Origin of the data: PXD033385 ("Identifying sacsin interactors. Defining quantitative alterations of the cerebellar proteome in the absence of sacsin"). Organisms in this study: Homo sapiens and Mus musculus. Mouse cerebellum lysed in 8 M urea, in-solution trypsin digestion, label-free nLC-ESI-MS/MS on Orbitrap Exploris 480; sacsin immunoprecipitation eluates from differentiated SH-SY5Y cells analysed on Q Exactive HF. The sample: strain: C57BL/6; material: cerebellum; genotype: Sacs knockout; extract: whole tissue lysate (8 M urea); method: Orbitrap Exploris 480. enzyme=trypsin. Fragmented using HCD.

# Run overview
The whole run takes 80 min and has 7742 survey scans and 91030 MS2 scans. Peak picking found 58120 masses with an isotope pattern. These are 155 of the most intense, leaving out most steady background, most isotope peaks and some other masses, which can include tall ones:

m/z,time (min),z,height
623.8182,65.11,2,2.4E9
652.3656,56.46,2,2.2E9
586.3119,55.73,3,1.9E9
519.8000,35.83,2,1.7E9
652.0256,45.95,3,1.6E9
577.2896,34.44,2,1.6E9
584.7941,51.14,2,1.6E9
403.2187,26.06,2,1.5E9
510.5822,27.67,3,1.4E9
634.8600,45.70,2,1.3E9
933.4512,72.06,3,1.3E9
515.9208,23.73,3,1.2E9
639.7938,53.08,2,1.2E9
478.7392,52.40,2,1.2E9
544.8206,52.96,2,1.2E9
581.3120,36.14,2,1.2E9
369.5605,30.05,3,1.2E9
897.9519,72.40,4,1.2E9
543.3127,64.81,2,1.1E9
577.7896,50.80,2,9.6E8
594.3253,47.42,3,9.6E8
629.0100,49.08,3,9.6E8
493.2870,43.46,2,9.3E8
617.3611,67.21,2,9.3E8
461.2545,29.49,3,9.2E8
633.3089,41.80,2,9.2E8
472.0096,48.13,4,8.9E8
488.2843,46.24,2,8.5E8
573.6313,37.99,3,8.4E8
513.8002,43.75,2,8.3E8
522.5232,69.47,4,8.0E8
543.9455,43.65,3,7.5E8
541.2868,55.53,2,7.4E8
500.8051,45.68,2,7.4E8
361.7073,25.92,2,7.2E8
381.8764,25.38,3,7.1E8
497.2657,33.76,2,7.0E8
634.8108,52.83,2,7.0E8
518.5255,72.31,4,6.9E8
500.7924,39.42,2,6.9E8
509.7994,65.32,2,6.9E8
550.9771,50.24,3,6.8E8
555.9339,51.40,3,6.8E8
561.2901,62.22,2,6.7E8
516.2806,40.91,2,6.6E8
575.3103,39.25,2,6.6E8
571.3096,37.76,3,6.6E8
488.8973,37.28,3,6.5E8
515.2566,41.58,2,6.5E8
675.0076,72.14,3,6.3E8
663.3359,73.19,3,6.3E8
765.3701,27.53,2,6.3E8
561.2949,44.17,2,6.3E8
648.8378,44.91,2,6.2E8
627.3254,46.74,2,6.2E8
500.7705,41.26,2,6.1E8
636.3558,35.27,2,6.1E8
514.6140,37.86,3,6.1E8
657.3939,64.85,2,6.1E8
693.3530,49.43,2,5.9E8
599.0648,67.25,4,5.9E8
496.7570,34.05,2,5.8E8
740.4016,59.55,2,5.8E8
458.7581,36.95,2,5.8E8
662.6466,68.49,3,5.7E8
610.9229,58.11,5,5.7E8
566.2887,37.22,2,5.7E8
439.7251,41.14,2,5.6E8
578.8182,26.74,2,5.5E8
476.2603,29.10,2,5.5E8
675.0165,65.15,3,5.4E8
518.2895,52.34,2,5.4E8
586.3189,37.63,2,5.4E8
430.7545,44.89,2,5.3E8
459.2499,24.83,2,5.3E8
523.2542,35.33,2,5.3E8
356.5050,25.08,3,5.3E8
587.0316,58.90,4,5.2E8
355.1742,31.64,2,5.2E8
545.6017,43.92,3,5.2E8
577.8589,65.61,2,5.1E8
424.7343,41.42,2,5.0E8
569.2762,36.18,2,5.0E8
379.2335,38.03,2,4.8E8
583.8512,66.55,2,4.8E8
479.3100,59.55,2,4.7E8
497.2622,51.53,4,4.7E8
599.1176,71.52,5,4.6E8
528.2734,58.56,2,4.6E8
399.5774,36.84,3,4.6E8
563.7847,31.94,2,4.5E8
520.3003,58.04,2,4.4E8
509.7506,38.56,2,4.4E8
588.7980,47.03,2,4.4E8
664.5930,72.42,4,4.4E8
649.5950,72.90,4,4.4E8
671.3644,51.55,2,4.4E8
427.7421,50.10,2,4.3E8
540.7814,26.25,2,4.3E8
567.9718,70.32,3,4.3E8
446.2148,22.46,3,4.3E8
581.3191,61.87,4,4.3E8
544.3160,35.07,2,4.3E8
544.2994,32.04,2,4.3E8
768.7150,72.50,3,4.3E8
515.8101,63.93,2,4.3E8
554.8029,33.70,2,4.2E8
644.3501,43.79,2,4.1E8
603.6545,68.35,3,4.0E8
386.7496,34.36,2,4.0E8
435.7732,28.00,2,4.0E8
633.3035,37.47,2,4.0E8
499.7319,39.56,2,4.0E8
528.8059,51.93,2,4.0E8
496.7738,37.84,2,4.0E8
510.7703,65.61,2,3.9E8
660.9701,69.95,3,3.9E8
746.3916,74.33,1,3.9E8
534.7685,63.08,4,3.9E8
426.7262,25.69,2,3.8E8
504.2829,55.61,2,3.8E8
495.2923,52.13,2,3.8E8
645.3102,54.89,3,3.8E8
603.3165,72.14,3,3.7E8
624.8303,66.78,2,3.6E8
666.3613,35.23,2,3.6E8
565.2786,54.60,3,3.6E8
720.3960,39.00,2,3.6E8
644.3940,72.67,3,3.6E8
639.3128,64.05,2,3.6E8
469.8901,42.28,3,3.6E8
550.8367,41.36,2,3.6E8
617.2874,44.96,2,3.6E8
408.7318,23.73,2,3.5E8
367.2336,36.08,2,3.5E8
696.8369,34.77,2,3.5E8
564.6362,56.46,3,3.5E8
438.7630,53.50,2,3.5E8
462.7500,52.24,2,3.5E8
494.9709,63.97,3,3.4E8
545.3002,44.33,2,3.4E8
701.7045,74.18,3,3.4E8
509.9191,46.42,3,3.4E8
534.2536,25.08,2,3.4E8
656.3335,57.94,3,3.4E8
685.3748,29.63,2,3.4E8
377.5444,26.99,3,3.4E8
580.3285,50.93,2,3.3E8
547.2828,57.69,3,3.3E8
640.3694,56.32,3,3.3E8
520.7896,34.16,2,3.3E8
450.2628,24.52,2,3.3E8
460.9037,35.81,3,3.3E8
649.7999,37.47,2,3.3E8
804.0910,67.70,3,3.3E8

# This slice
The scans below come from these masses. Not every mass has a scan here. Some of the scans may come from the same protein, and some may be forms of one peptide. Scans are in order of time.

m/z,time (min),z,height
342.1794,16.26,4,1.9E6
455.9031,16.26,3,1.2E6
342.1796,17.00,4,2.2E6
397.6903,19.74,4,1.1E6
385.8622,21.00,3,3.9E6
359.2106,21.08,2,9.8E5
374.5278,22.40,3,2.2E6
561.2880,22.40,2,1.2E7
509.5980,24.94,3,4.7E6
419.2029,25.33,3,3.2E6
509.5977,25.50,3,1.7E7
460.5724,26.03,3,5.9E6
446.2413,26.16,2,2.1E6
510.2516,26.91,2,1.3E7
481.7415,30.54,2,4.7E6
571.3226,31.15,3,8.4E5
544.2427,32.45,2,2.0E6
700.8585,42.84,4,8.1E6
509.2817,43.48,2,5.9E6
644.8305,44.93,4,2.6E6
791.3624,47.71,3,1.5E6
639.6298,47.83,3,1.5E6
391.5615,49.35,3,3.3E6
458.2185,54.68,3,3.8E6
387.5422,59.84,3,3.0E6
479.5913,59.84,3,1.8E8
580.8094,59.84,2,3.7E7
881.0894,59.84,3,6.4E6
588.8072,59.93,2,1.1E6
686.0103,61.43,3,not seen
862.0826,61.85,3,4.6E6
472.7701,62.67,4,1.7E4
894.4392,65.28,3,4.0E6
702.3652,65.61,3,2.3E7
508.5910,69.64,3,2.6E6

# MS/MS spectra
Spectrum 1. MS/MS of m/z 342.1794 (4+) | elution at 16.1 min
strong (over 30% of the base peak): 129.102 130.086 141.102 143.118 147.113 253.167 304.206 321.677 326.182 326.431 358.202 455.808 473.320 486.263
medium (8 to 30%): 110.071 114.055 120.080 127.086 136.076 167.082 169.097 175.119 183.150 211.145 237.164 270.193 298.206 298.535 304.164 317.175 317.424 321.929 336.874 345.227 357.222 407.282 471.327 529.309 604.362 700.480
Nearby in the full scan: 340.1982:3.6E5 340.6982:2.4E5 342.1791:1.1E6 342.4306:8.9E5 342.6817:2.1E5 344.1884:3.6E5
Proposed sequence: LRSEM[+15.9949]EMGLRK
Confidence: highly likely, 90%
Close rivals: LRSEMEM[+15.9949]GLRK, less likely, 5%
The site of the modification is ambiguous.
Protein: Hexokinase-1 (Hk1, P17710)
Fragment assignments (best match): 147.113 y(1), 473.320 y(4), 237.164 y(4)++, 604.362 y(5), 270.193 b(2), 357.222 b(3), 486.263 b(4), 129.102 y(1)-H2O, 130.086 y(1)-NH3, 358.202 y(6)-H2O++, 253.167 b(2)-NH3, 127.086 b(2)-NH3++, 326.182 precursor-CH4SO++++, 326.431 precursor-CH4SO++++ iso1

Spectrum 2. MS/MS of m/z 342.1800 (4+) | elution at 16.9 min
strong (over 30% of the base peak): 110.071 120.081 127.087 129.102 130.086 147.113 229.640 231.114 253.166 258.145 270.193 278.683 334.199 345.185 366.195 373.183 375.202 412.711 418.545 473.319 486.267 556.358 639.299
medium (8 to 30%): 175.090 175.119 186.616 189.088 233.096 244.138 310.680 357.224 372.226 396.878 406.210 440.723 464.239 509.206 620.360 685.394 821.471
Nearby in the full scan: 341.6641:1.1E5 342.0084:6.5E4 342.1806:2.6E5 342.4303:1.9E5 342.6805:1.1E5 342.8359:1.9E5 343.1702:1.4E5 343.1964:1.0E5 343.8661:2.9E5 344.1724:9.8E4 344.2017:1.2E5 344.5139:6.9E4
Same precursor as scan 1. A modification may sit on another residue here, which would move the fragments between the two sites. The peaks in common include that scan's b(2), b(3), b(4), y(1) and y(4).
Proposed sequence: LRSEMEM[+15.9949]GLRK
Confidence: almost certain, 99%
Protein: Hexokinase-1 (Hk1, P17710)
Fragment assignments: 147.113 y(1), 473.319 y(4), 620.360 y(5), 310.680 y(5)++, 375.202 y(6)++, 440.723 y(7)++, 270.193 b(2), 357.224 b(3), 486.267 b(4), 129.102 y(1)-H2O, 130.086 y(1)-NH3, 556.358 y(5)-CH4SO, 278.683 y(5)-CH4SO++, 685.394 y(6)-CH4SO, 366.195 y(6)-H2O++, 253.166 b(2)-NH3, 127.087 b(2)-NH3++, 373.183 internal RSE

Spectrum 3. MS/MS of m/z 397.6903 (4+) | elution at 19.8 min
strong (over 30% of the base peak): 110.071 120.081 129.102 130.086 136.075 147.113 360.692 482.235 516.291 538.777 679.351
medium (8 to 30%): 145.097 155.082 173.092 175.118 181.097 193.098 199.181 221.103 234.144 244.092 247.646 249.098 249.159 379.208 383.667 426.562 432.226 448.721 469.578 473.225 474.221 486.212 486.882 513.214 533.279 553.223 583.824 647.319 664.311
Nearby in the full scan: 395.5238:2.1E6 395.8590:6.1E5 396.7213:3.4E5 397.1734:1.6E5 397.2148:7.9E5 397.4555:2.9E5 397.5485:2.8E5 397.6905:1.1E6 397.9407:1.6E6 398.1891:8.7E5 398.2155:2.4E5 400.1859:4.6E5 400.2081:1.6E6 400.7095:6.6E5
Proposed sequence: LQHYTSGHMTPGMK
Confidence: highly likely, 90%
Protein: Ephrin type-B receptor 2 (Ephb2, P54763)
Fragment assignments: 147.113 y(1), 432.226 y(4), 533.279 y(5), 664.311 y(6), 473.225 y(9)++, 379.208 b(3), 129.102 y(1)-H2O, 130.086 y(1)-NH3, 110.071 imm(H), 136.075 imm(Y)

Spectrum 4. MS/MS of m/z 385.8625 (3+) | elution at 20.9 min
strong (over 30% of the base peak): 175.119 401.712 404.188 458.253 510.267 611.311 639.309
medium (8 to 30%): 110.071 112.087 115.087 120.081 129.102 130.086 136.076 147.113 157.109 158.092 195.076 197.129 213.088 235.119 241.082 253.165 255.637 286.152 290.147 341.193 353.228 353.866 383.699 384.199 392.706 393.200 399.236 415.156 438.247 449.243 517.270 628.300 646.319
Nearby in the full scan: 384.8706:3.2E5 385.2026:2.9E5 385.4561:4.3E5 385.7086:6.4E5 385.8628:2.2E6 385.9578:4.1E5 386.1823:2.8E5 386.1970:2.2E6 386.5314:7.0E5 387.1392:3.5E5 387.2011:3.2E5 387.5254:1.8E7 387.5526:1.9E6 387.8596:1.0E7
Proposed sequence: EE[-18.0106]LRELNDR
Confidence: about even, 40%
Close rivals: E[-18.0106]ELRELNDR, about even, 40%; EELRE[-18.0106]LNDR, less likely, 5%
The site of the modification is ambiguous.
Protein: Lamin-B1 (Lmnb1, P14733) (or a close relative)
Fragment assignments (best match): 175.119 y(1), 290.147 y(2), 404.188 y(3), 517.270 y(4), 646.319 y(5), 401.712 y(6)++, 458.253 y(7)++, 241.082 b(2), 510.267 b(4), 255.637 b(4)++, 639.309 b(5), 157.109 y(1)-H2O, 158.092 y(1)-NH3, 628.300 y(5)-H2O, 392.706 y(6)-H2O++, 393.200 y(6)-NH3++, 213.088 a(2), 611.311 a(5), 286.152 internal RE, 399.236 internal LRE, 112.087 imm(R-NH3)

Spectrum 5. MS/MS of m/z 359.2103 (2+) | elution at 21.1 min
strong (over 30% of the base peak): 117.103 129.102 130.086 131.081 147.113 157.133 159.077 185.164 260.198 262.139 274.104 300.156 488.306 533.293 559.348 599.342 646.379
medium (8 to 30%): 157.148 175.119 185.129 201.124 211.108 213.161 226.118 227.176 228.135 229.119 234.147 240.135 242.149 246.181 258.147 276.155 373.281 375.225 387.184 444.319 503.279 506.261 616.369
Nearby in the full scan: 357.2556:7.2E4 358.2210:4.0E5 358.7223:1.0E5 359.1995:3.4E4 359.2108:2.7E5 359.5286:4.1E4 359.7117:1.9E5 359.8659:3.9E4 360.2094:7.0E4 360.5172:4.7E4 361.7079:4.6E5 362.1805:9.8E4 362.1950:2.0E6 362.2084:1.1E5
Proposed sequence: ASDALLK
Confidence: highly likely, 95%
Protein: B-cell receptor-associated protein 29 (Bcap29, Q61334)
Fragment assignments: 147.113 y(1), 260.198 y(2), 373.281 y(3), 444.319 y(4), 559.348 y(5), 646.379 y(6), 159.077 b(2), 274.104 b(3), 129.102 y(1)-H2O, 130.086 y(1)-NH3, 131.081 a(2), 300.156 internal DAL

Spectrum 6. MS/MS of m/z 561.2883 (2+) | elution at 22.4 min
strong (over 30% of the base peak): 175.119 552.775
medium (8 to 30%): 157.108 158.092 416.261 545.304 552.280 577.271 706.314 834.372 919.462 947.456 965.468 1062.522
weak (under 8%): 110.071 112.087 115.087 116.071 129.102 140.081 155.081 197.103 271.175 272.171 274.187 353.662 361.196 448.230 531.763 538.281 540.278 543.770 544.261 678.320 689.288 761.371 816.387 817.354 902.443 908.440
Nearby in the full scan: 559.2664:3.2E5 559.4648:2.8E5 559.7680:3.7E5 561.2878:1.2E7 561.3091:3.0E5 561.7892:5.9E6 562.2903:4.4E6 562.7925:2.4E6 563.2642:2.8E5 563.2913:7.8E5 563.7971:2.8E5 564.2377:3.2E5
Proposed sequence: RGFSEEQLR
Confidence: almost certain, 99%
Protein: Transgelin-3 (Tagln3, Q9R1Q8)
Fragment assignments: 175.119 y(1), 416.261 y(3), 545.304 y(4), 761.371 y(6), 908.440 y(7), 965.468 y(8), 361.196 b(3), 448.230 b(4), 577.271 b(5), 706.314 b(6), 353.662 b(6)++, 834.372 b(7), 947.456 b(8), 157.108 y(1)-H2O, 158.092 y(1)-NH3, 271.175 y(2)-NH3, 197.103 b(2)-NH3, 689.288 b(6)-NH3, 678.320 a(6), 919.462 a(8), 552.280 precursor-H2O++, 552.775 precursor-NH3++, 112.087 imm(R-NH3)

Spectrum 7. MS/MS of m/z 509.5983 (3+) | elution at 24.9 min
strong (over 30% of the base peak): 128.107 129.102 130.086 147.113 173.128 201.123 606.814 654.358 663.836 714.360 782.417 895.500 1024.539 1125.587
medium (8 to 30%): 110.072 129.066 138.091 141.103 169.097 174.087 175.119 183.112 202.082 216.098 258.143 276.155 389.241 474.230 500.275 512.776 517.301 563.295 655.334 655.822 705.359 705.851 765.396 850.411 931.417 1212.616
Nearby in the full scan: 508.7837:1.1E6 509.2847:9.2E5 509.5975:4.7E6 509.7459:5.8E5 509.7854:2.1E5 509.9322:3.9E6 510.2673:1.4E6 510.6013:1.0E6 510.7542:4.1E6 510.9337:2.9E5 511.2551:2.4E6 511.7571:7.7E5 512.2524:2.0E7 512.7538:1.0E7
Proposed sequence: VTNSTELQHQLEK
Confidence: almost certain, 99%
Protein: Early endosome antigen 1 (Eea1, Q8BL66)
Fragment assignments: 147.113 y(1), 276.155 y(2), 389.241 y(3), 517.301 y(4), 654.358 y(5), 782.417 y(6), 895.500 y(7), 1024.539 y(8), 512.776 y(8)++, 1125.587 y(9), 563.295 y(9)++, 1212.616 y(10), 606.814 y(10)++, 663.836 y(11)++, 714.360 y(12)++, 201.123 b(2), 129.102 y(1)-H2O, 130.086 y(1)-NH3, 258.143 y(2)-H2O, 500.275 y(4)-NH3, 765.396 y(6)-NH3, 705.359 y(12)-H2O++, 705.851 y(12)-NH3++, 183.112 b(2)-H2O, 173.128 a(2), 174.087 internal NS-CO, 202.082 internal NS, 216.098 internal TN, 110.072 imm(H)

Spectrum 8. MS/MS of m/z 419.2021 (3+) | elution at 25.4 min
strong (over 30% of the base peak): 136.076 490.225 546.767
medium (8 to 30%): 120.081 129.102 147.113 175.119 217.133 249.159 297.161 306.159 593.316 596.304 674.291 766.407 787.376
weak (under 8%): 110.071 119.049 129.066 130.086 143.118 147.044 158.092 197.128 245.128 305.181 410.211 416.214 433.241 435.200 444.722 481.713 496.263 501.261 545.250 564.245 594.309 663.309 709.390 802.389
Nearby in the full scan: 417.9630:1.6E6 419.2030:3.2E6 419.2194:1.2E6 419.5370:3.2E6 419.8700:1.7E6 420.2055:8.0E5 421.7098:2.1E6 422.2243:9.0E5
Proposed sequence: YLC[+57.0215]RVEEMR
Confidence: almost certain, 99%
Protein: NADH dehydrogenase [ubiquinone] iron-sulfur protein 2, mitochondrial (Ndufs2, Q91WD5)
Fragment assignments: 175.119 y(1), 306.159 y(2), 435.200 y(3), 564.245 y(4), 663.309 y(5), 410.211 y(6)++, 490.225 y(7)++, 546.767 y(8)++, 158.092 y(1)-NH3, 802.389 y(6)-NH3, 481.713 y(7)-NH3++, 249.159 a(2), 545.250 internal C[+57.0215]RVE, 136.076 imm(Y)

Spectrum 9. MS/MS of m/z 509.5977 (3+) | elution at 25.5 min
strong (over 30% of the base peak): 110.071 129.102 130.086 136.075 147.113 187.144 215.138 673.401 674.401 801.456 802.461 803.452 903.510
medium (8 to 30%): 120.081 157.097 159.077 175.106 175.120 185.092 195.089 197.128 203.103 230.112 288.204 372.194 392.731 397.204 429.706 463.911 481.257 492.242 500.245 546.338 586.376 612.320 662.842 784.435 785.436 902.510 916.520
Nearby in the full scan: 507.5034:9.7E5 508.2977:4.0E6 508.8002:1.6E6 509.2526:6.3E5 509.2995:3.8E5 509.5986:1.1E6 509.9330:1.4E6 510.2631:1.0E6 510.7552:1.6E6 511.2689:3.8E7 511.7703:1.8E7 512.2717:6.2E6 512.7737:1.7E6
Proposed sequence: TTTGSYIANRVTDK
Confidence: highly likely, 90%
Protein: Proteasome subunit beta type-6 (Psmb6, Q60692)
Fragment assignments: 147.113 y(1), 916.520 y(8), 612.320 y(11)++, 662.842 y(12)++, 203.103 b(2), 129.102 y(1)-H2O, 130.086 y(1)-NH3, 785.436 y(7)-H2O, 185.092 b(2)-H2O, 175.106 a(2), 136.075 imm(Y)

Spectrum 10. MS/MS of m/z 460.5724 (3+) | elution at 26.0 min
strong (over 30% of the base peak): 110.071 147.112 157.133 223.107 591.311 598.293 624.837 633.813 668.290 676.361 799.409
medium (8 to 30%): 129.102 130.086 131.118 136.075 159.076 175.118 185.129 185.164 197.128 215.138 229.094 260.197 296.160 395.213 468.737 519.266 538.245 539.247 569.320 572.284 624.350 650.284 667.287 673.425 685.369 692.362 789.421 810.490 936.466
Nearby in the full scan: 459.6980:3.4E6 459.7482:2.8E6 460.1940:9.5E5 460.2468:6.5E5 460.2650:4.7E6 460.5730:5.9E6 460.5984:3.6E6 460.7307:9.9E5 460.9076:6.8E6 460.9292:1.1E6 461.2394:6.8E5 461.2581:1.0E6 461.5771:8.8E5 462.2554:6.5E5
Proposed sequence: IASATHNIYAYR
Confidence: almost certain, 99%
Protein: Protein IMPACT (Impact, O55091)
Fragment assignments: 175.118 y(1), 572.284 y(4), 685.369 y(5), 799.409 y(6), 936.466 y(7), 468.737 y(7)++, 519.266 y(8)++, 598.293 y(10)++, 633.813 y(11)++, 185.129 b(2), 157.133 a(2), 110.071 imm(H), 136.075 imm(Y)

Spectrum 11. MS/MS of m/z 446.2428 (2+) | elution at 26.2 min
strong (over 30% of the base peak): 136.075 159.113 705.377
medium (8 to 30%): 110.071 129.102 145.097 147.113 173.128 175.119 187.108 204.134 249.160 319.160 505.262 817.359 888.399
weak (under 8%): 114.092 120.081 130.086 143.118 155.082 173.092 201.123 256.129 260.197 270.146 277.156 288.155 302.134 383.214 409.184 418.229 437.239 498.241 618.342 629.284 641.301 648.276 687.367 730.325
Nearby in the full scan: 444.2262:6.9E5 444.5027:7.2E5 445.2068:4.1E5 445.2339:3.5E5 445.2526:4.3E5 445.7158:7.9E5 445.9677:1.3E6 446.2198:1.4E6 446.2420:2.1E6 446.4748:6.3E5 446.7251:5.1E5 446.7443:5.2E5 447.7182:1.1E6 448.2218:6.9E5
Proposed sequence: SVSLSVDGK
Confidence: almost certain, 99%
Protein: GTP-binding protein Di-Ras1 (Diras1, Q91Z61)
Fragment assignments: 147.113 y(1), 204.134 y(2), 319.160 y(3), 418.229 y(4), 505.262 y(5), 618.342 y(6), 705.377 y(7), 187.108 b(2), 129.102 y(1)-H2O, 130.086 y(1)-NH3, 302.134 y(3)-NH3, 687.367 y(7)-H2O, 256.129 b(3)-H2O, 159.113 a(2), 437.239 precursor-H2O++, 173.128 internal SL-CO, 201.123 internal SL, 270.146 internal SLS-H2O, 288.155 internal SLS

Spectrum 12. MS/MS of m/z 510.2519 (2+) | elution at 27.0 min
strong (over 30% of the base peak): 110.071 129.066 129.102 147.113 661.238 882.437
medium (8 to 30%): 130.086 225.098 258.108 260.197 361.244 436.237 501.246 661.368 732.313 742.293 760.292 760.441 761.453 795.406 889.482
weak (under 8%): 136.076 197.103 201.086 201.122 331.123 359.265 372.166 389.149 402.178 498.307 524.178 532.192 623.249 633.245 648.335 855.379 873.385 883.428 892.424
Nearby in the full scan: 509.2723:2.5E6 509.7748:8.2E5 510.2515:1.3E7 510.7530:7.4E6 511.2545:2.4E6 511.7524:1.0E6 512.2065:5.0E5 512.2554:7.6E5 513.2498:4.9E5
Proposed sequence: HSFC[+57.0215]EVLK
Confidence: almost certain, 99%
Protein: NADH-ubiquinone oxidoreductase 75 kDa subunit, mitochondrial (Ndufs1, Q91VD9)
Fragment assignments: 147.113 y(1), 260.197 y(2), 359.265 y(3), 648.335 y(5), 795.406 y(6), 882.437 y(7), 225.098 b(2), 372.166 b(3), 532.192 b(4), 661.238 b(5), 331.123 b(5)++, 873.385 b(7), 129.102 y(1)-H2O, 130.086 y(1)-NH3, 742.293 b(6)-H2O, 855.379 b(7)-H2O, 197.103 a(2), 633.245 a(5), 501.246 precursor-H2O++, 389.149 internal C[+57.0215]EV, 524.178 internal SFC[+57.0215]E, 110.071 imm(H)

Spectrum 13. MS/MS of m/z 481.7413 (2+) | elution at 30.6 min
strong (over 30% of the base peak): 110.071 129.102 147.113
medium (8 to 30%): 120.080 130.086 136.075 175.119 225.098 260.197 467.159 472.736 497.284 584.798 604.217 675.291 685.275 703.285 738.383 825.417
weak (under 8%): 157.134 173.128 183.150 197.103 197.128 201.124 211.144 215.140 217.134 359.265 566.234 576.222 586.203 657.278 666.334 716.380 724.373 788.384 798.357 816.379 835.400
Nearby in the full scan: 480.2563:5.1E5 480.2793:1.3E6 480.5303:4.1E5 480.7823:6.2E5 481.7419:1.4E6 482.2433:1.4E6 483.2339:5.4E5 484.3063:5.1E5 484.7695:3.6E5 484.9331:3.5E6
Relative to scan 12, the neutral mass is about 57.02 Da lighter. The peaks in common include scan 12's b(2), y(1), y(2) and y(3). Shifted by that mass: that scan's b(5) to 604.217, y(6) to 738.383, y(7) to 825.417.
Proposed sequence: HSFCEVLK
Confidence: almost certain, 99%
Protein: NADH-ubiquinone oxidoreductase 75 kDa subunit, mitochondrial (Ndufs1, Q91VD9)
Fragment assignments: 147.113 y(1), 260.197 y(2), 359.265 y(3), 738.383 y(6), 825.417 y(7), 225.098 b(2), 604.217 b(5), 703.285 b(6), 129.102 y(1)-H2O, 130.086 y(1)-NH3, 586.203 b(5)-H2O, 685.275 b(6)-H2O, 798.357 b(7)-H2O, 197.103 a(2), 576.222 a(5), 675.291 a(6), 472.736 precursor-H2O++, 467.159 internal SFCE, 110.071 imm(H), 120.080 imm(F)

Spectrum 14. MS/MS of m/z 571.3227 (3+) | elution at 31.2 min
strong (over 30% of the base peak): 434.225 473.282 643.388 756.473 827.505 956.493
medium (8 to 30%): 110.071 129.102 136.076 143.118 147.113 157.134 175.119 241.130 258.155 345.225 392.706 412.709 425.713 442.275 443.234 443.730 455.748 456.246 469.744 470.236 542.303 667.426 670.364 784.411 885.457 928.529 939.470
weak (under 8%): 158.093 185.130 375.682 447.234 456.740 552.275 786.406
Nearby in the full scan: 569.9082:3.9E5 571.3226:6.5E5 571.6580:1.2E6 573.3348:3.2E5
Proposed sequence: TRLGNQNTALAVQAVR
Confidence: almost certain, 99%
Protein: Arf-GAP with GTPase, ANK repeat and PH domain-containing protein 3 (Agap3, Q8VHH5)
Fragment assignments: 175.119 y(1), 345.225 y(3), 473.282 y(4), 643.388 y(6), 756.473 y(7), 827.505 y(8), 258.155 b(2), 542.303 b(5), 670.364 b(6), 784.411 b(7), 392.706 b(7)++, 885.457 b(8), 443.234 b(8)++, 956.493 b(9), 158.093 y(1)-NH3, 241.130 b(2)-NH3, 434.225 b(8)-H2O++, 939.470 b(9)-NH3, 469.744 b(9)-H2O++, 470.236 b(9)-NH3++, 157.134 internal AL-CO, 185.130 internal AL

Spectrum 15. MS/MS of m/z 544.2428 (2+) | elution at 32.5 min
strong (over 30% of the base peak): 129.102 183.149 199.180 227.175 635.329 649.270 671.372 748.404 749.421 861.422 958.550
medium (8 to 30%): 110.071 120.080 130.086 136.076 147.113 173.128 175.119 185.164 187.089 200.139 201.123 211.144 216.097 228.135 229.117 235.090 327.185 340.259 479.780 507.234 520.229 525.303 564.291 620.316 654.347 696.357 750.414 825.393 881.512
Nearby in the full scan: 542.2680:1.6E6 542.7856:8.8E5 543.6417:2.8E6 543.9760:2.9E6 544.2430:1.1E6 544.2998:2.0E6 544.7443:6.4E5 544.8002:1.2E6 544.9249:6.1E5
Proposed sequence: MMEASLYDK
Confidence: highly likely, 90%
Protein: Dedicator of cytokinesis protein 4 (Dock4, P59764)
Fragment assignments: 147.113 y(1), 696.357 y(6), 825.393 y(7), 129.102 y(1)-H2O, 130.086 y(1)-NH3, 235.090 a(2), 136.076 imm(Y)
Probable second peptide in the scan: LIIVEGC[+57.0215]QR, charge 2, m/z 544.30; its peaks: 175.119 y(1), 227.175 b(2), 340.259 b(3), 520.229 y(4), 649.270 y(5), 861.422 y(7)

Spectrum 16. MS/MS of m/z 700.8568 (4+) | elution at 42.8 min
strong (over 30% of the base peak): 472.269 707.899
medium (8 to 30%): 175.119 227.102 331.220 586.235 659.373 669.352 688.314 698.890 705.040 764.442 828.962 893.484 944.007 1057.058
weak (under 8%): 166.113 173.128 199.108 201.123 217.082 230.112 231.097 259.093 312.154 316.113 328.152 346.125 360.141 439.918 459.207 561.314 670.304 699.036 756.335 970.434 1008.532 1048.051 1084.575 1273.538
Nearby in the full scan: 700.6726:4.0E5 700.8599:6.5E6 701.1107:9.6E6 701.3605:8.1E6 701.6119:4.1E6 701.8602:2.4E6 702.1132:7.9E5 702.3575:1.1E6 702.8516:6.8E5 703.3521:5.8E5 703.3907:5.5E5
Proposed sequence: ISEETQPETEELPPVAHGVPITDRR
Confidence: almost certain, 99%
Protein: Protein IMPACT (Impact, O55091)
Fragment assignments: 175.119 y(1), 331.220 y(2), 166.113 y(2)++, 561.314 y(10)++, 659.373 y(12)++, 439.918 y(12)+++, 707.899 y(13)++, 472.269 y(13)+++, 764.442 y(14)++, 828.962 y(15)++, 893.484 y(16)++, 944.007 y(17)++, 1008.532 y(18)++, 1057.058 y(19)++, 705.040 y(19)+++, 201.123 b(2), 459.207 b(4), 688.314 b(6), 1273.538 b(11), 698.890 y(13)-H2O++, 1048.051 y(19)-H2O++, 312.154 b(3)-H2O, 670.304 b(6)-H2O, 173.128 a(2), 199.108 internal PE-CO, 217.082 internal SE, 227.102 internal PE, 230.112 internal TQ, 231.097 internal ET, 259.093 internal EE, 328.152 internal PET, 346.125 internal SEE, 360.141 internal EET, 586.235 internal PETEE

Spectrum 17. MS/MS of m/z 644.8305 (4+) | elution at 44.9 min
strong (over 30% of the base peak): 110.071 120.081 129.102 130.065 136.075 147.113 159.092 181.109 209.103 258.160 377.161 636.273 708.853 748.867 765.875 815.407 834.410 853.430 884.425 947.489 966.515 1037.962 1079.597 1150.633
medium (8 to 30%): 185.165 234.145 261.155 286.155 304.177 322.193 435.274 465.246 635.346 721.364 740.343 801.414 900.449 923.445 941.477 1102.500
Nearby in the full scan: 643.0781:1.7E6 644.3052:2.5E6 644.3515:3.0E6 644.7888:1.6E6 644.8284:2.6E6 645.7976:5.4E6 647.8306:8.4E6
Proposed sequence: RGFSEEQLRQGQNVIGLQMGSNK
Confidence: highly likely, 90%
Protein: Transgelin-3 (Tagln3, Q9R1Q8)
Fragment assignments: 147.113 y(1), 261.155 y(2), 834.410 y(8), 947.489 y(9), 708.853 b(12)++, 765.875 b(13)++, 815.407 b(14)++, 900.449 b(16)++, 129.102 y(1)-H2O, 465.246 y(9)-H2O++, 120.081 imm(F)
Probable second peptide in the scan: HALIIYDDLSK, charge 2, m/z 644.35; its peaks: 209.103 b(2), 234.145 y(2), 740.343 y(6), 853.430 y(7), 966.515 y(8), 1079.597 y(9), 1150.633 y(10)

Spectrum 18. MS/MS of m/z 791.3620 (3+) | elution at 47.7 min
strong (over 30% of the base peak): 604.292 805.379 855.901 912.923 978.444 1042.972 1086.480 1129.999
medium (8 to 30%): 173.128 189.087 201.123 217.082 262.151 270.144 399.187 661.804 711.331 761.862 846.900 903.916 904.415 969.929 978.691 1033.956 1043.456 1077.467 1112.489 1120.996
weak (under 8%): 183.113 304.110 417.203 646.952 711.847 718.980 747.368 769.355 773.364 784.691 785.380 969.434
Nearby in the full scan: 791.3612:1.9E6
Proposed sequence: LSSEMNTSTVN[+0.9840]SAREELMESR
Confidence: almost certain, 98%
Protein: Lamin-B1 (Lmnb1, P14733)
Fragment assignments: 262.151 y(2), 604.292 y(10)++, 661.804 y(11)++, 711.331 y(12)++, 761.862 y(13)++, 805.379 y(14)++, 855.901 y(15)++, 912.923 y(16)++, 978.444 y(17)++, 1042.972 y(18)++, 1086.480 y(19)++, 1129.999 y(20)++, 201.123 b(2), 417.203 b(4), 846.900 y(15)-H2O++, 903.916 y(16)-H2O++, 904.415 y(16)-NH3++, 969.434 y(17)-H2O++, 969.929 y(17)-NH3++, 1033.956 y(18)-H2O++, 1077.467 y(19)-H2O++, 1120.996 y(20)-H2O++, 183.113 b(2)-H2O, 270.144 b(3)-H2O, 399.187 b(4)-H2O, 173.128 a(2), 189.087 internal TS, 217.082 internal SE

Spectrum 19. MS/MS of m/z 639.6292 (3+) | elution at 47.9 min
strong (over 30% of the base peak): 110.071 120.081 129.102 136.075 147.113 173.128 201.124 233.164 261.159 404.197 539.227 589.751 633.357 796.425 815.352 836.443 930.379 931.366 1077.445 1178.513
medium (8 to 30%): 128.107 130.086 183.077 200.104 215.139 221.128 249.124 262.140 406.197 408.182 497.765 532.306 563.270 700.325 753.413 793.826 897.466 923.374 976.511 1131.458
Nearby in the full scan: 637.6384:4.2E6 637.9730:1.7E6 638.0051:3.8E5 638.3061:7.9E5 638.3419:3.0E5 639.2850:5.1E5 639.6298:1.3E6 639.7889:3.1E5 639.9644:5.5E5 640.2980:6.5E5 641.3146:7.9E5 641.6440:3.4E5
Proposed sequence: FLEDDTSDPTYTSALGGK
Confidence: highly likely, 90%
Protein: Ephrin type-B receptor 2 (Ephb2, P54763)
Fragment assignments: 147.113 y(1), 532.306 y(6), 633.357 y(7), 796.425 y(8), 897.466 y(9), 497.765 y(10)++, 261.159 b(2), 923.374 b(8), 129.102 y(1)-H2O, 130.086 y(1)-NH3, 976.511 y(10)-H2O, 233.164 a(2), 120.081 imm(F), 136.075 imm(Y)

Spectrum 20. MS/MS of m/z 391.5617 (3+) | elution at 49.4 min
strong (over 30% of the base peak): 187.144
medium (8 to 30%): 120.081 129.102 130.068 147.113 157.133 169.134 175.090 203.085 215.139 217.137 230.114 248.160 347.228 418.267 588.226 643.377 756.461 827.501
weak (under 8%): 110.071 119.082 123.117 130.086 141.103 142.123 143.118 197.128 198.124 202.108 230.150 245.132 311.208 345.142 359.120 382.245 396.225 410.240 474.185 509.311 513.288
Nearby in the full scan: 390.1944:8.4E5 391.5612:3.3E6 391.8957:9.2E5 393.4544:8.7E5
Proposed sequence: TLMALGS[-18.0106]VAVTK
Confidence: highly likely, 85%
Close rivals: other, less likely, 15%
Protein: Transgelin-3 (Tagln3, Q9R1Q8)
Fragment assignments: 147.113 y(1), 248.160 y(2), 347.228 y(3), 418.267 y(4), 643.377 y(7), 756.461 y(8), 827.501 y(9), 215.139 b(2), 129.102 y(1)-H2O, 130.086 y(1)-NH3, 230.150 y(2)-H2O, 197.128 b(2)-H2O, 187.144 a(2), 175.090 internal MA-CO, 203.085 internal MA, 217.137 internal LM-CO, 245.132 internal LM

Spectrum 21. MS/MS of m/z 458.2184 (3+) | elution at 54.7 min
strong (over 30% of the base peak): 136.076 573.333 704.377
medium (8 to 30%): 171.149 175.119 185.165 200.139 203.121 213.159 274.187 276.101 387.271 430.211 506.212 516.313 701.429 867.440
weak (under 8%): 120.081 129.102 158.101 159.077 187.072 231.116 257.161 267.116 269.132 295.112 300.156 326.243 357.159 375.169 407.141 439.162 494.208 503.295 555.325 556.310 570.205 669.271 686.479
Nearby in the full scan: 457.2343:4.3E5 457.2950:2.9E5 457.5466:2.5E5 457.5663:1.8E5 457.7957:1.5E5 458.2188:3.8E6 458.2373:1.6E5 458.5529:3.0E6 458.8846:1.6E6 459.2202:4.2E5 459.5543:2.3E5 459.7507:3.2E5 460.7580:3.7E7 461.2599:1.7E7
Proposed sequence: MVSGMYMGELVR
Confidence: almost certain, 99%
Protein: Hexokinase-1 (Hk1, P17710)
Fragment assignments: 175.119 y(1), 274.187 y(2), 387.271 y(3), 516.313 y(4), 573.333 y(5), 704.377 y(6), 867.440 y(7), 231.116 b(2), 375.169 b(4), 506.212 b(5), 669.271 b(6), 257.161 y(2)-NH3, 555.325 y(5)-H2O, 556.310 y(5)-NH3, 357.159 b(4)-H2O, 203.121 a(2), 159.077 internal GE-CO, 185.165 internal LV-CO, 187.072 internal GE, 213.159 internal LV, 267.116 internal MY-CO, 276.101 internal SGM, 295.112 internal MY, 300.156 internal GEL, 439.162 internal SGMY, 136.076 imm(Y)

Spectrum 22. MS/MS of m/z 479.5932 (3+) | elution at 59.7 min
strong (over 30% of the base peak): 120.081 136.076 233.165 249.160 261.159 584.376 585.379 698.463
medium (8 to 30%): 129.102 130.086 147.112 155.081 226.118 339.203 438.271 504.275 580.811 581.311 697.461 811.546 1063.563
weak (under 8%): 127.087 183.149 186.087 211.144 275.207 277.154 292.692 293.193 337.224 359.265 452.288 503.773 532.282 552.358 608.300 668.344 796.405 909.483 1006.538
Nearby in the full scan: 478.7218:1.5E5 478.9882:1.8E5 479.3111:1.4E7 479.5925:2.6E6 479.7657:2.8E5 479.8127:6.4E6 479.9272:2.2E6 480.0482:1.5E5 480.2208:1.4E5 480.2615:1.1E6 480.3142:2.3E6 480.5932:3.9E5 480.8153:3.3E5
Proposed sequence: YLPGPLQDMFKK
Confidence: almost certain, 99%
Protein: Complexin-1 (Cplx1, P63040) (or a close relative)
Fragment assignments: 147.112 y(1), 275.207 y(2), 668.344 y(5), 796.405 y(6), 909.483 y(7), 1006.538 y(8), 503.773 y(8)++, 1063.563 y(9), 532.282 y(9)++, 580.811 y(10)++, 277.154 b(2), 129.102 y(1)-H2O, 130.086 y(1)-NH3, 249.160 a(2), 339.203 internal PLQ, 608.300 internal PGPLQD, 120.081 imm(F), 136.076 imm(Y), 504.275 y(8)++ iso1, 581.311 y(10)++ iso1

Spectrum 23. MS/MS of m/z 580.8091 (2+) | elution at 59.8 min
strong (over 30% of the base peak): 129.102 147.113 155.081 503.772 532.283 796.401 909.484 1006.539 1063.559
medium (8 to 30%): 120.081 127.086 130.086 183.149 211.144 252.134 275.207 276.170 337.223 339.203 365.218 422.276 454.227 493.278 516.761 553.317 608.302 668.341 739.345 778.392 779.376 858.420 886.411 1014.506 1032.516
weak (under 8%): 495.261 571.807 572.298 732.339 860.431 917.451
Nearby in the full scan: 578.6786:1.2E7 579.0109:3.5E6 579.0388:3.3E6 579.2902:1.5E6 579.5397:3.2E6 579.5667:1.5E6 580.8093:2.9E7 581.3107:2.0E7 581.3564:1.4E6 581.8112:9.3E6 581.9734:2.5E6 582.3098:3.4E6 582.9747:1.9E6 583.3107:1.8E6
Against scan 22, this peptide measures about 276.15 Da lighter. The two peak together, so the shorter may have broken off the longer in the ion source. Shared peaks include scan 22's y(2), y(5), y(6), y(7), y(8), y(8)++, y(9) and y(9)++.
Proposed sequence: PGPLQDMFKK
Confidence: almost certain, 99%
Protein: Complexin-1 (Cplx1, P63040) (or a close relative)
Fragment assignments: 147.113 y(1), 275.207 y(2), 422.276 y(3), 553.317 y(4), 668.341 y(5), 796.401 y(6), 909.484 y(7), 1006.539 y(8), 503.772 y(8)++, 1063.559 y(9), 532.283 y(9)++, 155.081 b(2), 252.134 b(3), 365.218 b(4), 493.278 b(5), 608.302 b(6), 739.345 b(7), 886.411 b(8), 1014.506 b(9), 129.102 y(1)-H2O, 130.086 y(1)-NH3, 778.392 y(6)-H2O, 779.376 y(6)-NH3, 495.261 y(8)-NH3++, 127.086 a(2), 337.223 a(4), 858.420 a(8), 571.807 precursor-H2O++, 572.298 precursor-NH3++, 183.149 internal PL-CO, 211.144 internal PL, 276.170 internal FK, 339.203 internal PLQ, 454.227 internal PLQD, 732.339 internal PLQDMF, 120.081 imm(F)

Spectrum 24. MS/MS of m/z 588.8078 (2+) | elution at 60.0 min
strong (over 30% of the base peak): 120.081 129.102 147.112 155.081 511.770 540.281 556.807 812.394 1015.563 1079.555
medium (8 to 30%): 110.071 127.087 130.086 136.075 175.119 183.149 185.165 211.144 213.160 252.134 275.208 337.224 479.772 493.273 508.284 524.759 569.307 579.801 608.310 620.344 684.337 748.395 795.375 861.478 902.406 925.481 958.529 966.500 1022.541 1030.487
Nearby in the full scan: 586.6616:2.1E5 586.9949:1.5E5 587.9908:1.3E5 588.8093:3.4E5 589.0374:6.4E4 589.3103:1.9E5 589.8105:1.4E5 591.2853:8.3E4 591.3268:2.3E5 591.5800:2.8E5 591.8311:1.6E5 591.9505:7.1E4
Against scan 23, this peptide measures about 16.00 Da heavier. The peaks in common include scan 23's b(2), b(3), b(5), b(6), y(1) and y(2). Moved by the same mass: that scan's b(8) to 902.406, y(4) to 569.307, y(5) to 684.337, y(6) to 812.394, y(7) to 925.481.
Proposed sequence: PGPLQDM[+15.9949]FKK
Confidence: almost certain, 99%
Protein: Complexin-1 (Cplx1, P63040) (or a close relative)
Fragment assignments: 147.112 y(1), 275.208 y(2), 569.307 y(4), 684.337 y(5), 812.394 y(6), 925.481 y(7), 1022.541 y(8), 511.770 y(8)++, 1079.555 y(9), 540.281 y(9)++, 155.081 b(2), 252.134 b(3), 493.273 b(5), 608.310 b(6), 902.406 b(8), 129.102 y(1)-H2O, 130.086 y(1)-NH3, 748.395 y(6)-CH4SO, 795.375 y(6)-NH3, 861.478 y(7)-CH4SO, 958.529 y(8)-CH4SO, 479.772 y(8)-CH4SO++, 508.284 y(9)-CH4SO++, 966.500 b(9)-CH4SO, 127.087 a(2), 556.807 precursor-CH4SO++, 579.801 precursor-H2O++, 183.149 internal PL-CO, 211.144 internal PL, 120.081 imm(F)

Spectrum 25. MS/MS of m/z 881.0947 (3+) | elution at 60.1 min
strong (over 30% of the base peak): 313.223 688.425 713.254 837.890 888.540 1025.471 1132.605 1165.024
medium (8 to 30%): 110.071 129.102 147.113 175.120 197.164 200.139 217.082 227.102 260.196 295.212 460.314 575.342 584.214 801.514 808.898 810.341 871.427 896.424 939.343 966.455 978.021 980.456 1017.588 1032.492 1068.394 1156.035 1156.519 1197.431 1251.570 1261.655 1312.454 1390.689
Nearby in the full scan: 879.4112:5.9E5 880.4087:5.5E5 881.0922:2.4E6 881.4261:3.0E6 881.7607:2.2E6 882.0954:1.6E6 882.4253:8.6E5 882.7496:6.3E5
Proposed sequence: KAIPPGC[+57.0215]GDEPEEEDESILDTVIK
Confidence: highly likely, 90%
Protein: Complexin-1 (Cplx1, P63040)
Fragment assignments: 147.113 y(1), 260.196 y(2), 460.314 y(4), 575.342 y(5), 688.425 y(6), 801.514 y(7), 888.540 y(8), 1017.588 y(9), 1132.605 y(10), 1261.655 y(11), 1390.689 y(12), 808.898 y(14)++, 1165.024 y(21)++, 200.139 b(2), 313.223 b(3), 896.424 b(9), 1025.471 b(10), 1251.570 b(12), 129.102 y(1)-H2O, 1156.519 y(21)-NH3++, 295.212 b(3)-H2O, 217.082 internal ES, 227.102 internal EP, 584.214 internal PPGC[+57.0215]GD

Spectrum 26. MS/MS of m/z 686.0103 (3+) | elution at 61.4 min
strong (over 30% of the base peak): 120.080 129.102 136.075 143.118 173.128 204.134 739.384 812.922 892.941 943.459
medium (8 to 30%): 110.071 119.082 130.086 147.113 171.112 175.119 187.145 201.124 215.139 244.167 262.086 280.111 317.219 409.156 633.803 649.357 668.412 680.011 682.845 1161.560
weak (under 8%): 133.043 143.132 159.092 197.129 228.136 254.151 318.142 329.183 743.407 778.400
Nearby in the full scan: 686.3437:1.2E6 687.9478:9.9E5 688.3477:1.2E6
Proposed sequence: GITC[+57.0215]FLVDRDTEGFQIGK
Confidence: almost certain, 99%
Protein: Short/branched chain specific acyl-CoA dehydrogenase, mitochondrial (Acadsb, Q9DBL1)
Fragment assignments: 147.113 y(1), 204.134 y(2), 317.219 y(3), 649.357 y(6), 778.400 y(7), 682.845 y(12)++, 739.384 y(13)++, 812.922 y(14)++, 892.941 y(15)++, 943.459 y(16)++, 171.112 b(2), 129.102 y(1)-H2O, 130.086 y(1)-NH3, 254.151 b(3)-H2O, 143.118 a(2), 244.167 a(3), 680.011 precursor-H2O+++, 187.145 internal IT-CO, 197.129 internal IT-H2O, 215.139 internal IT, 262.086 internal TC[+57.0215], 409.156 internal TC[+57.0215]F, 120.080 imm(F), 133.043 imm(C(cam))

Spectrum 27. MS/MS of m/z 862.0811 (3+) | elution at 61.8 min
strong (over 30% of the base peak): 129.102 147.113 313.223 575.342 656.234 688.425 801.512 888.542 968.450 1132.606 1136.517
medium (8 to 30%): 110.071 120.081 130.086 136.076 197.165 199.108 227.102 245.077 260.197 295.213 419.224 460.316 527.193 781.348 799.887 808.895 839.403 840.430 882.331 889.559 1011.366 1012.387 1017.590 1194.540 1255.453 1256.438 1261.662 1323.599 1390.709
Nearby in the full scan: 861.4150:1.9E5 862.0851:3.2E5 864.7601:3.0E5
Against scan 25, this peptide measures about 57.04 Da lighter. Recurring here: that scan's y(6), y(7), y(8), y(9), y(10), y(11), y(12) and y(14)++. Moved by the same mass, divided by the ion's charge: scan 25's b(10) to 968.450, b(12) to 1194.540, y(21)++ to 1136.517.
Proposed sequence: KAIPPGCGDEPEEEDESILDTVIK
Confidence: almost certain, 99%
Protein: Complexin-1 (Cplx1, P63040)
Fragment assignments: 147.113 y(1), 260.197 y(2), 460.316 y(4), 575.342 y(5), 688.425 y(6), 801.512 y(7), 888.542 y(8), 1017.590 y(9), 1132.606 y(10), 1261.662 y(11), 1390.709 y(12), 808.895 y(14)++, 1136.517 y(21)++, 313.223 b(3), 839.403 b(9), 968.450 b(10), 1194.540 b(12), 1323.599 b(13), 129.102 y(1)-H2O, 130.086 y(1)-NH3, 799.887 y(14)-H2O++, 295.213 b(3)-H2O, 199.108 internal EP-CO, 227.102 internal EP, 245.077 internal DE, 527.193 internal PPGCGD

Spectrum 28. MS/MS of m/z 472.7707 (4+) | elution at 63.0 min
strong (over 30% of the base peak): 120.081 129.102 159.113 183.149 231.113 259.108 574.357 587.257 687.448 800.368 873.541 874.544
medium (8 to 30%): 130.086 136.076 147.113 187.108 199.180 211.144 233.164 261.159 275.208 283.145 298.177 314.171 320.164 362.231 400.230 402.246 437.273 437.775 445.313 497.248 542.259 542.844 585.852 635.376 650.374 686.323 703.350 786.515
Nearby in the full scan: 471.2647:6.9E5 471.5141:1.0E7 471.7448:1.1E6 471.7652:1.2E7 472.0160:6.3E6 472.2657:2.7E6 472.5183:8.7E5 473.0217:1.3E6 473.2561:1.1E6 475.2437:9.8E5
Proposed sequence: FLSQIESDRLALLQVR
Confidence: highly likely, 90%
Protein: Hexokinase-1 (Hk1, P17710) (or a close relative)
Fragment assignments: 402.246 y(3), 585.852 y(10)++, 650.374 y(11)++, 261.159 b(2), 233.164 a(2), 120.081 imm(F)

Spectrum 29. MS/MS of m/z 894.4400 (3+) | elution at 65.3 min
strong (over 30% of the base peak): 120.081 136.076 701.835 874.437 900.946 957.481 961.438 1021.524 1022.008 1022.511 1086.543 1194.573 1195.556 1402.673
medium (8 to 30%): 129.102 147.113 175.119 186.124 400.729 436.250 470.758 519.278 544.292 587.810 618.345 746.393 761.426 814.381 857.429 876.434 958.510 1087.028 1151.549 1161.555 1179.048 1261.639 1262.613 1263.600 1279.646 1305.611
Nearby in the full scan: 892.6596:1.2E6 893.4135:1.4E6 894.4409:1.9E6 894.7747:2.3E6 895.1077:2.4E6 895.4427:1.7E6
Proposed sequence: RHPQPLAASFSSPGSSLFSSFSGAMK
Confidence: highly likely, 90%
Protein: Synapsin-3 (Syn3, Q8JZP2)
Fragment assignments: 147.113 y(1), 814.381 y(8), 961.438 y(9), 1161.555 y(11), 1305.611 y(13), 1402.673 y(14), 701.835 y(14)++, 1194.573 y(24)++, 519.278 b(4), 400.729 b(7)++, 436.250 b(8)++, 958.510 b(9), 1279.646 b(12), 1021.524 b(20)++, 129.102 y(1)-H2O, 470.758 b(9)-H2O++, 544.292 b(10)-H2O++, 587.810 b(11)-H2O++, 1261.639 b(12)-H2O, 1262.613 b(12)-NH3, 1086.543 b(21)-NH3++, 120.081 imm(F)

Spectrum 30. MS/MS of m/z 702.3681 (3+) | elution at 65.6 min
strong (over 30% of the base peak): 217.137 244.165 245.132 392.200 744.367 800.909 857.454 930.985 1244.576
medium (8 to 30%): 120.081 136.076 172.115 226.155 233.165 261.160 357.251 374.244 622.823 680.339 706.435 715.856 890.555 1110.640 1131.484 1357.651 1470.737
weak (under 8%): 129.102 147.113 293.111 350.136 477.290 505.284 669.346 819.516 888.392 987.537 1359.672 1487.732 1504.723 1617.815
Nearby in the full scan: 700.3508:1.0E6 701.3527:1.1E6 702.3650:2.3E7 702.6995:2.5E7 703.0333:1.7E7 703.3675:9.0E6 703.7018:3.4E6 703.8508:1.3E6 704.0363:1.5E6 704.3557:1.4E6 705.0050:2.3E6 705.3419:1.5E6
Proposed sequence: MLFLLGADGGC[+57.0215]ITRQDLPK
Confidence: almost certain, 99%
Protein: NADH-ubiquinone oxidoreductase 75 kDa subunit, mitochondrial (Ndufs1, Q91VD9)
Fragment assignments: 147.113 y(1), 244.165 y(2), 357.251 y(3), 622.823 y(11)++, 1359.672 y(12), 680.339 y(12)++, 715.856 y(13)++, 1487.732 y(14), 744.367 y(14)++, 800.909 y(15)++, 857.454 y(16)++, 930.985 y(17)++, 987.537 y(18)++, 245.132 b(2), 392.200 b(3), 505.284 b(4), 129.102 y(1)-H2O, 226.155 y(2)-H2O, 217.137 a(2), 477.290 a(4), 233.165 internal LF-CO, 261.160 internal LF, 374.244 internal LFL, 120.081 imm(F)

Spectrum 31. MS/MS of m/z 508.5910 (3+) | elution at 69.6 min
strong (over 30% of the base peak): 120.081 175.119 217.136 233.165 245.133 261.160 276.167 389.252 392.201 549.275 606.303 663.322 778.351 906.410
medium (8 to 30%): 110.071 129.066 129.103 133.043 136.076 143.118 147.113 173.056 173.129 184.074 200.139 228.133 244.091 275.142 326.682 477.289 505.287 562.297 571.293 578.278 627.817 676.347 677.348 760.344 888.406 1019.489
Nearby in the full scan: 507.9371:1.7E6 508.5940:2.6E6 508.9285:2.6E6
Relative to scan 30, the neutral mass is about 581.33 Da lighter. Shared peaks include scan 30's b(2), b(3) and b(4). Moved by the same mass: scan 30's y(12) to 778.351 (y(7) here), y(14) to 906.410 (y(9) here).
Proposed sequence: MLFLLGADGGC[+57.0215]ITR
Confidence: highly likely, 90%
Protein: NADH-ubiquinone oxidoreductase 75 kDa subunit, mitochondrial (Ndufs1, Q91VD9)
Fragment assignments: 175.119 y(1), 276.167 y(2), 389.252 y(3), 549.275 y(4), 275.142 y(4)++, 606.303 y(5), 663.322 y(6), 778.351 y(7), 906.410 y(9), 1019.489 y(10), 245.133 b(2), 392.201 b(3), 505.287 b(4), 760.344 y(7)-H2O, 888.406 y(9)-H2O, 217.136 a(2), 477.289 a(4), 129.066 internal GA, 173.056 internal DG, 233.165 internal LF-CO, 244.091 internal GAD, 261.160 internal LF, 120.081 imm(F), 133.043 imm(C(cam))

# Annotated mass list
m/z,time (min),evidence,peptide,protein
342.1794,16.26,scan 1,LRSEM[+15.9949]EMGLRK (site uncertain),Hk1
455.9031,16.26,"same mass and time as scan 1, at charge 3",LRSEM[+15.9949]EMGLRK (site uncertain),Hk1
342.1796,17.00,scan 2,LRSEMEM[+15.9949]GLRK,Hk1
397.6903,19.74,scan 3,LQHYTSGHMTPGMK,Ephb2
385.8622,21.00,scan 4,EE[-18.0106]LRELNDR (site uncertain),Lmnb1 (or a close relative)
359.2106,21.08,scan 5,ASDALLK,Bcap29
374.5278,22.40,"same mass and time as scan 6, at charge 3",RGFSEEQLR,Tagln3
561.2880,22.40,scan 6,RGFSEEQLR,Tagln3
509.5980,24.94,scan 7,VTNSTELQHQLEK,Eea1
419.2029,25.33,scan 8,YLC[+57.0215]RVEEMR,Ndufs2
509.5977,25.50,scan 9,TTTGSYIANRVTDK,Psmb6
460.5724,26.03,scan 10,IASATHNIYAYR,Impact
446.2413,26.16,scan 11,SVSLSVDGK,Diras1
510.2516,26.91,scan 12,HSFC[+57.0215]EVLK,Ndufs1
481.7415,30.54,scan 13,HSFCEVLK,Ndufs1
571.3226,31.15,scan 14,TRLGNQNTALAVQAVR,Agap3
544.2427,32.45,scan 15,MMEASLYDK,Dock4
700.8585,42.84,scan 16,ISEETQPETEELPPVAHGVPITDRR,Impact
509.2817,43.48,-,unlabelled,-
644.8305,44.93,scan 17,RGFSEEQLRQGQNVIGLQMGSNK,Tagln3
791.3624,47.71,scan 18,LSSEMNTSTVN[+0.9840]SAREELMESR,Lmnb1
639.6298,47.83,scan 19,FLEDDTSDPTYTSALGGK,Ephb2
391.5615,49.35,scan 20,TLMALGS[-18.0106]VAVTK,Tagln3
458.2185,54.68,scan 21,MVSGMYMGELVR,Hk1
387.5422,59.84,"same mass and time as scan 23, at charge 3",PGPLQDMFKK,Cplx1 (or a close relative)
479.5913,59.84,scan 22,YLPGPLQDMFKK,Cplx1 (or a close relative)
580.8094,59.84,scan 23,PGPLQDMFKK,Cplx1 (or a close relative)
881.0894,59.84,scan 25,KAIPPGC[+57.0215]GDEPEEEDESILDTVIK,Cplx1
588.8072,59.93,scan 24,PGPLQDM[+15.9949]FKK,Cplx1 (or a close relative)
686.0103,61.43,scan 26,GITC[+57.0215]FLVDRDTEGFQIGK,Acadsb
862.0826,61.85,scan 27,KAIPPGCGDEPEEEDESILDTVIK,Cplx1
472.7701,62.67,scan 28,FLSQIESDRLALLQVR,Hk1 (or a close relative)
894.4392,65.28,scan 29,RHPQPLAASFSSPGSSLFSSFSGAMK,Syn3
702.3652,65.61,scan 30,MLFLLGADGGC[+57.0215]ITRQDLPK,Ndufs1
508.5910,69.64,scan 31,MLFLLGADGGC[+57.0215]ITR,Ndufs1

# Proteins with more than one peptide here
- Scans 1, 2, 21 and 28: 3 peptides of Hexokinase-1 (Hk1, P17710). These scans cover residues 352-363, 547-557 and 842-857 of its 974 residues. 1 of the peptides could also come from a close relative.
- Scans 3 and 19: 2 peptides of Ephrin type-B receptor 2 (Ephb2, P54763). These scans cover residues 581-594 and 770-787 of its 986 residues.
- Scans 4 and 18: 2 peptides of Lamin-B1 (Lmnb1, P14733). These scans cover residues 35-43 and 278-298 of its 588 residues. 1 of the peptides could also come from a close relative.
- Scans 6, 17 and 20: 3 peptides of Transgelin-3 (Tagln3, Q9R1Q8). These scans cover residues 128-139 and 160-182 of its 199 residues.
- Scans 10 and 16: 2 peptides of Protein IMPACT (Impact, O55091). These scans cover residues 158-182 and 211-222 of its 318 residues.
- Scans 12, 13, 30 and 31: 3 peptides of NADH-ubiquinone oxidoreductase 75 kDa subunit, mitochondrial (Ndufs1, Q91VD9). These scans cover residues 460-467 and 544-562 of its 727 residues.
- Scans 22, 23, 24, 25 and 27: 3 peptides of Complexin-1 (Cplx1, P63040). These scans cover residues 99-134 of its 134 residues. 2 of the peptides could also come from a close relative.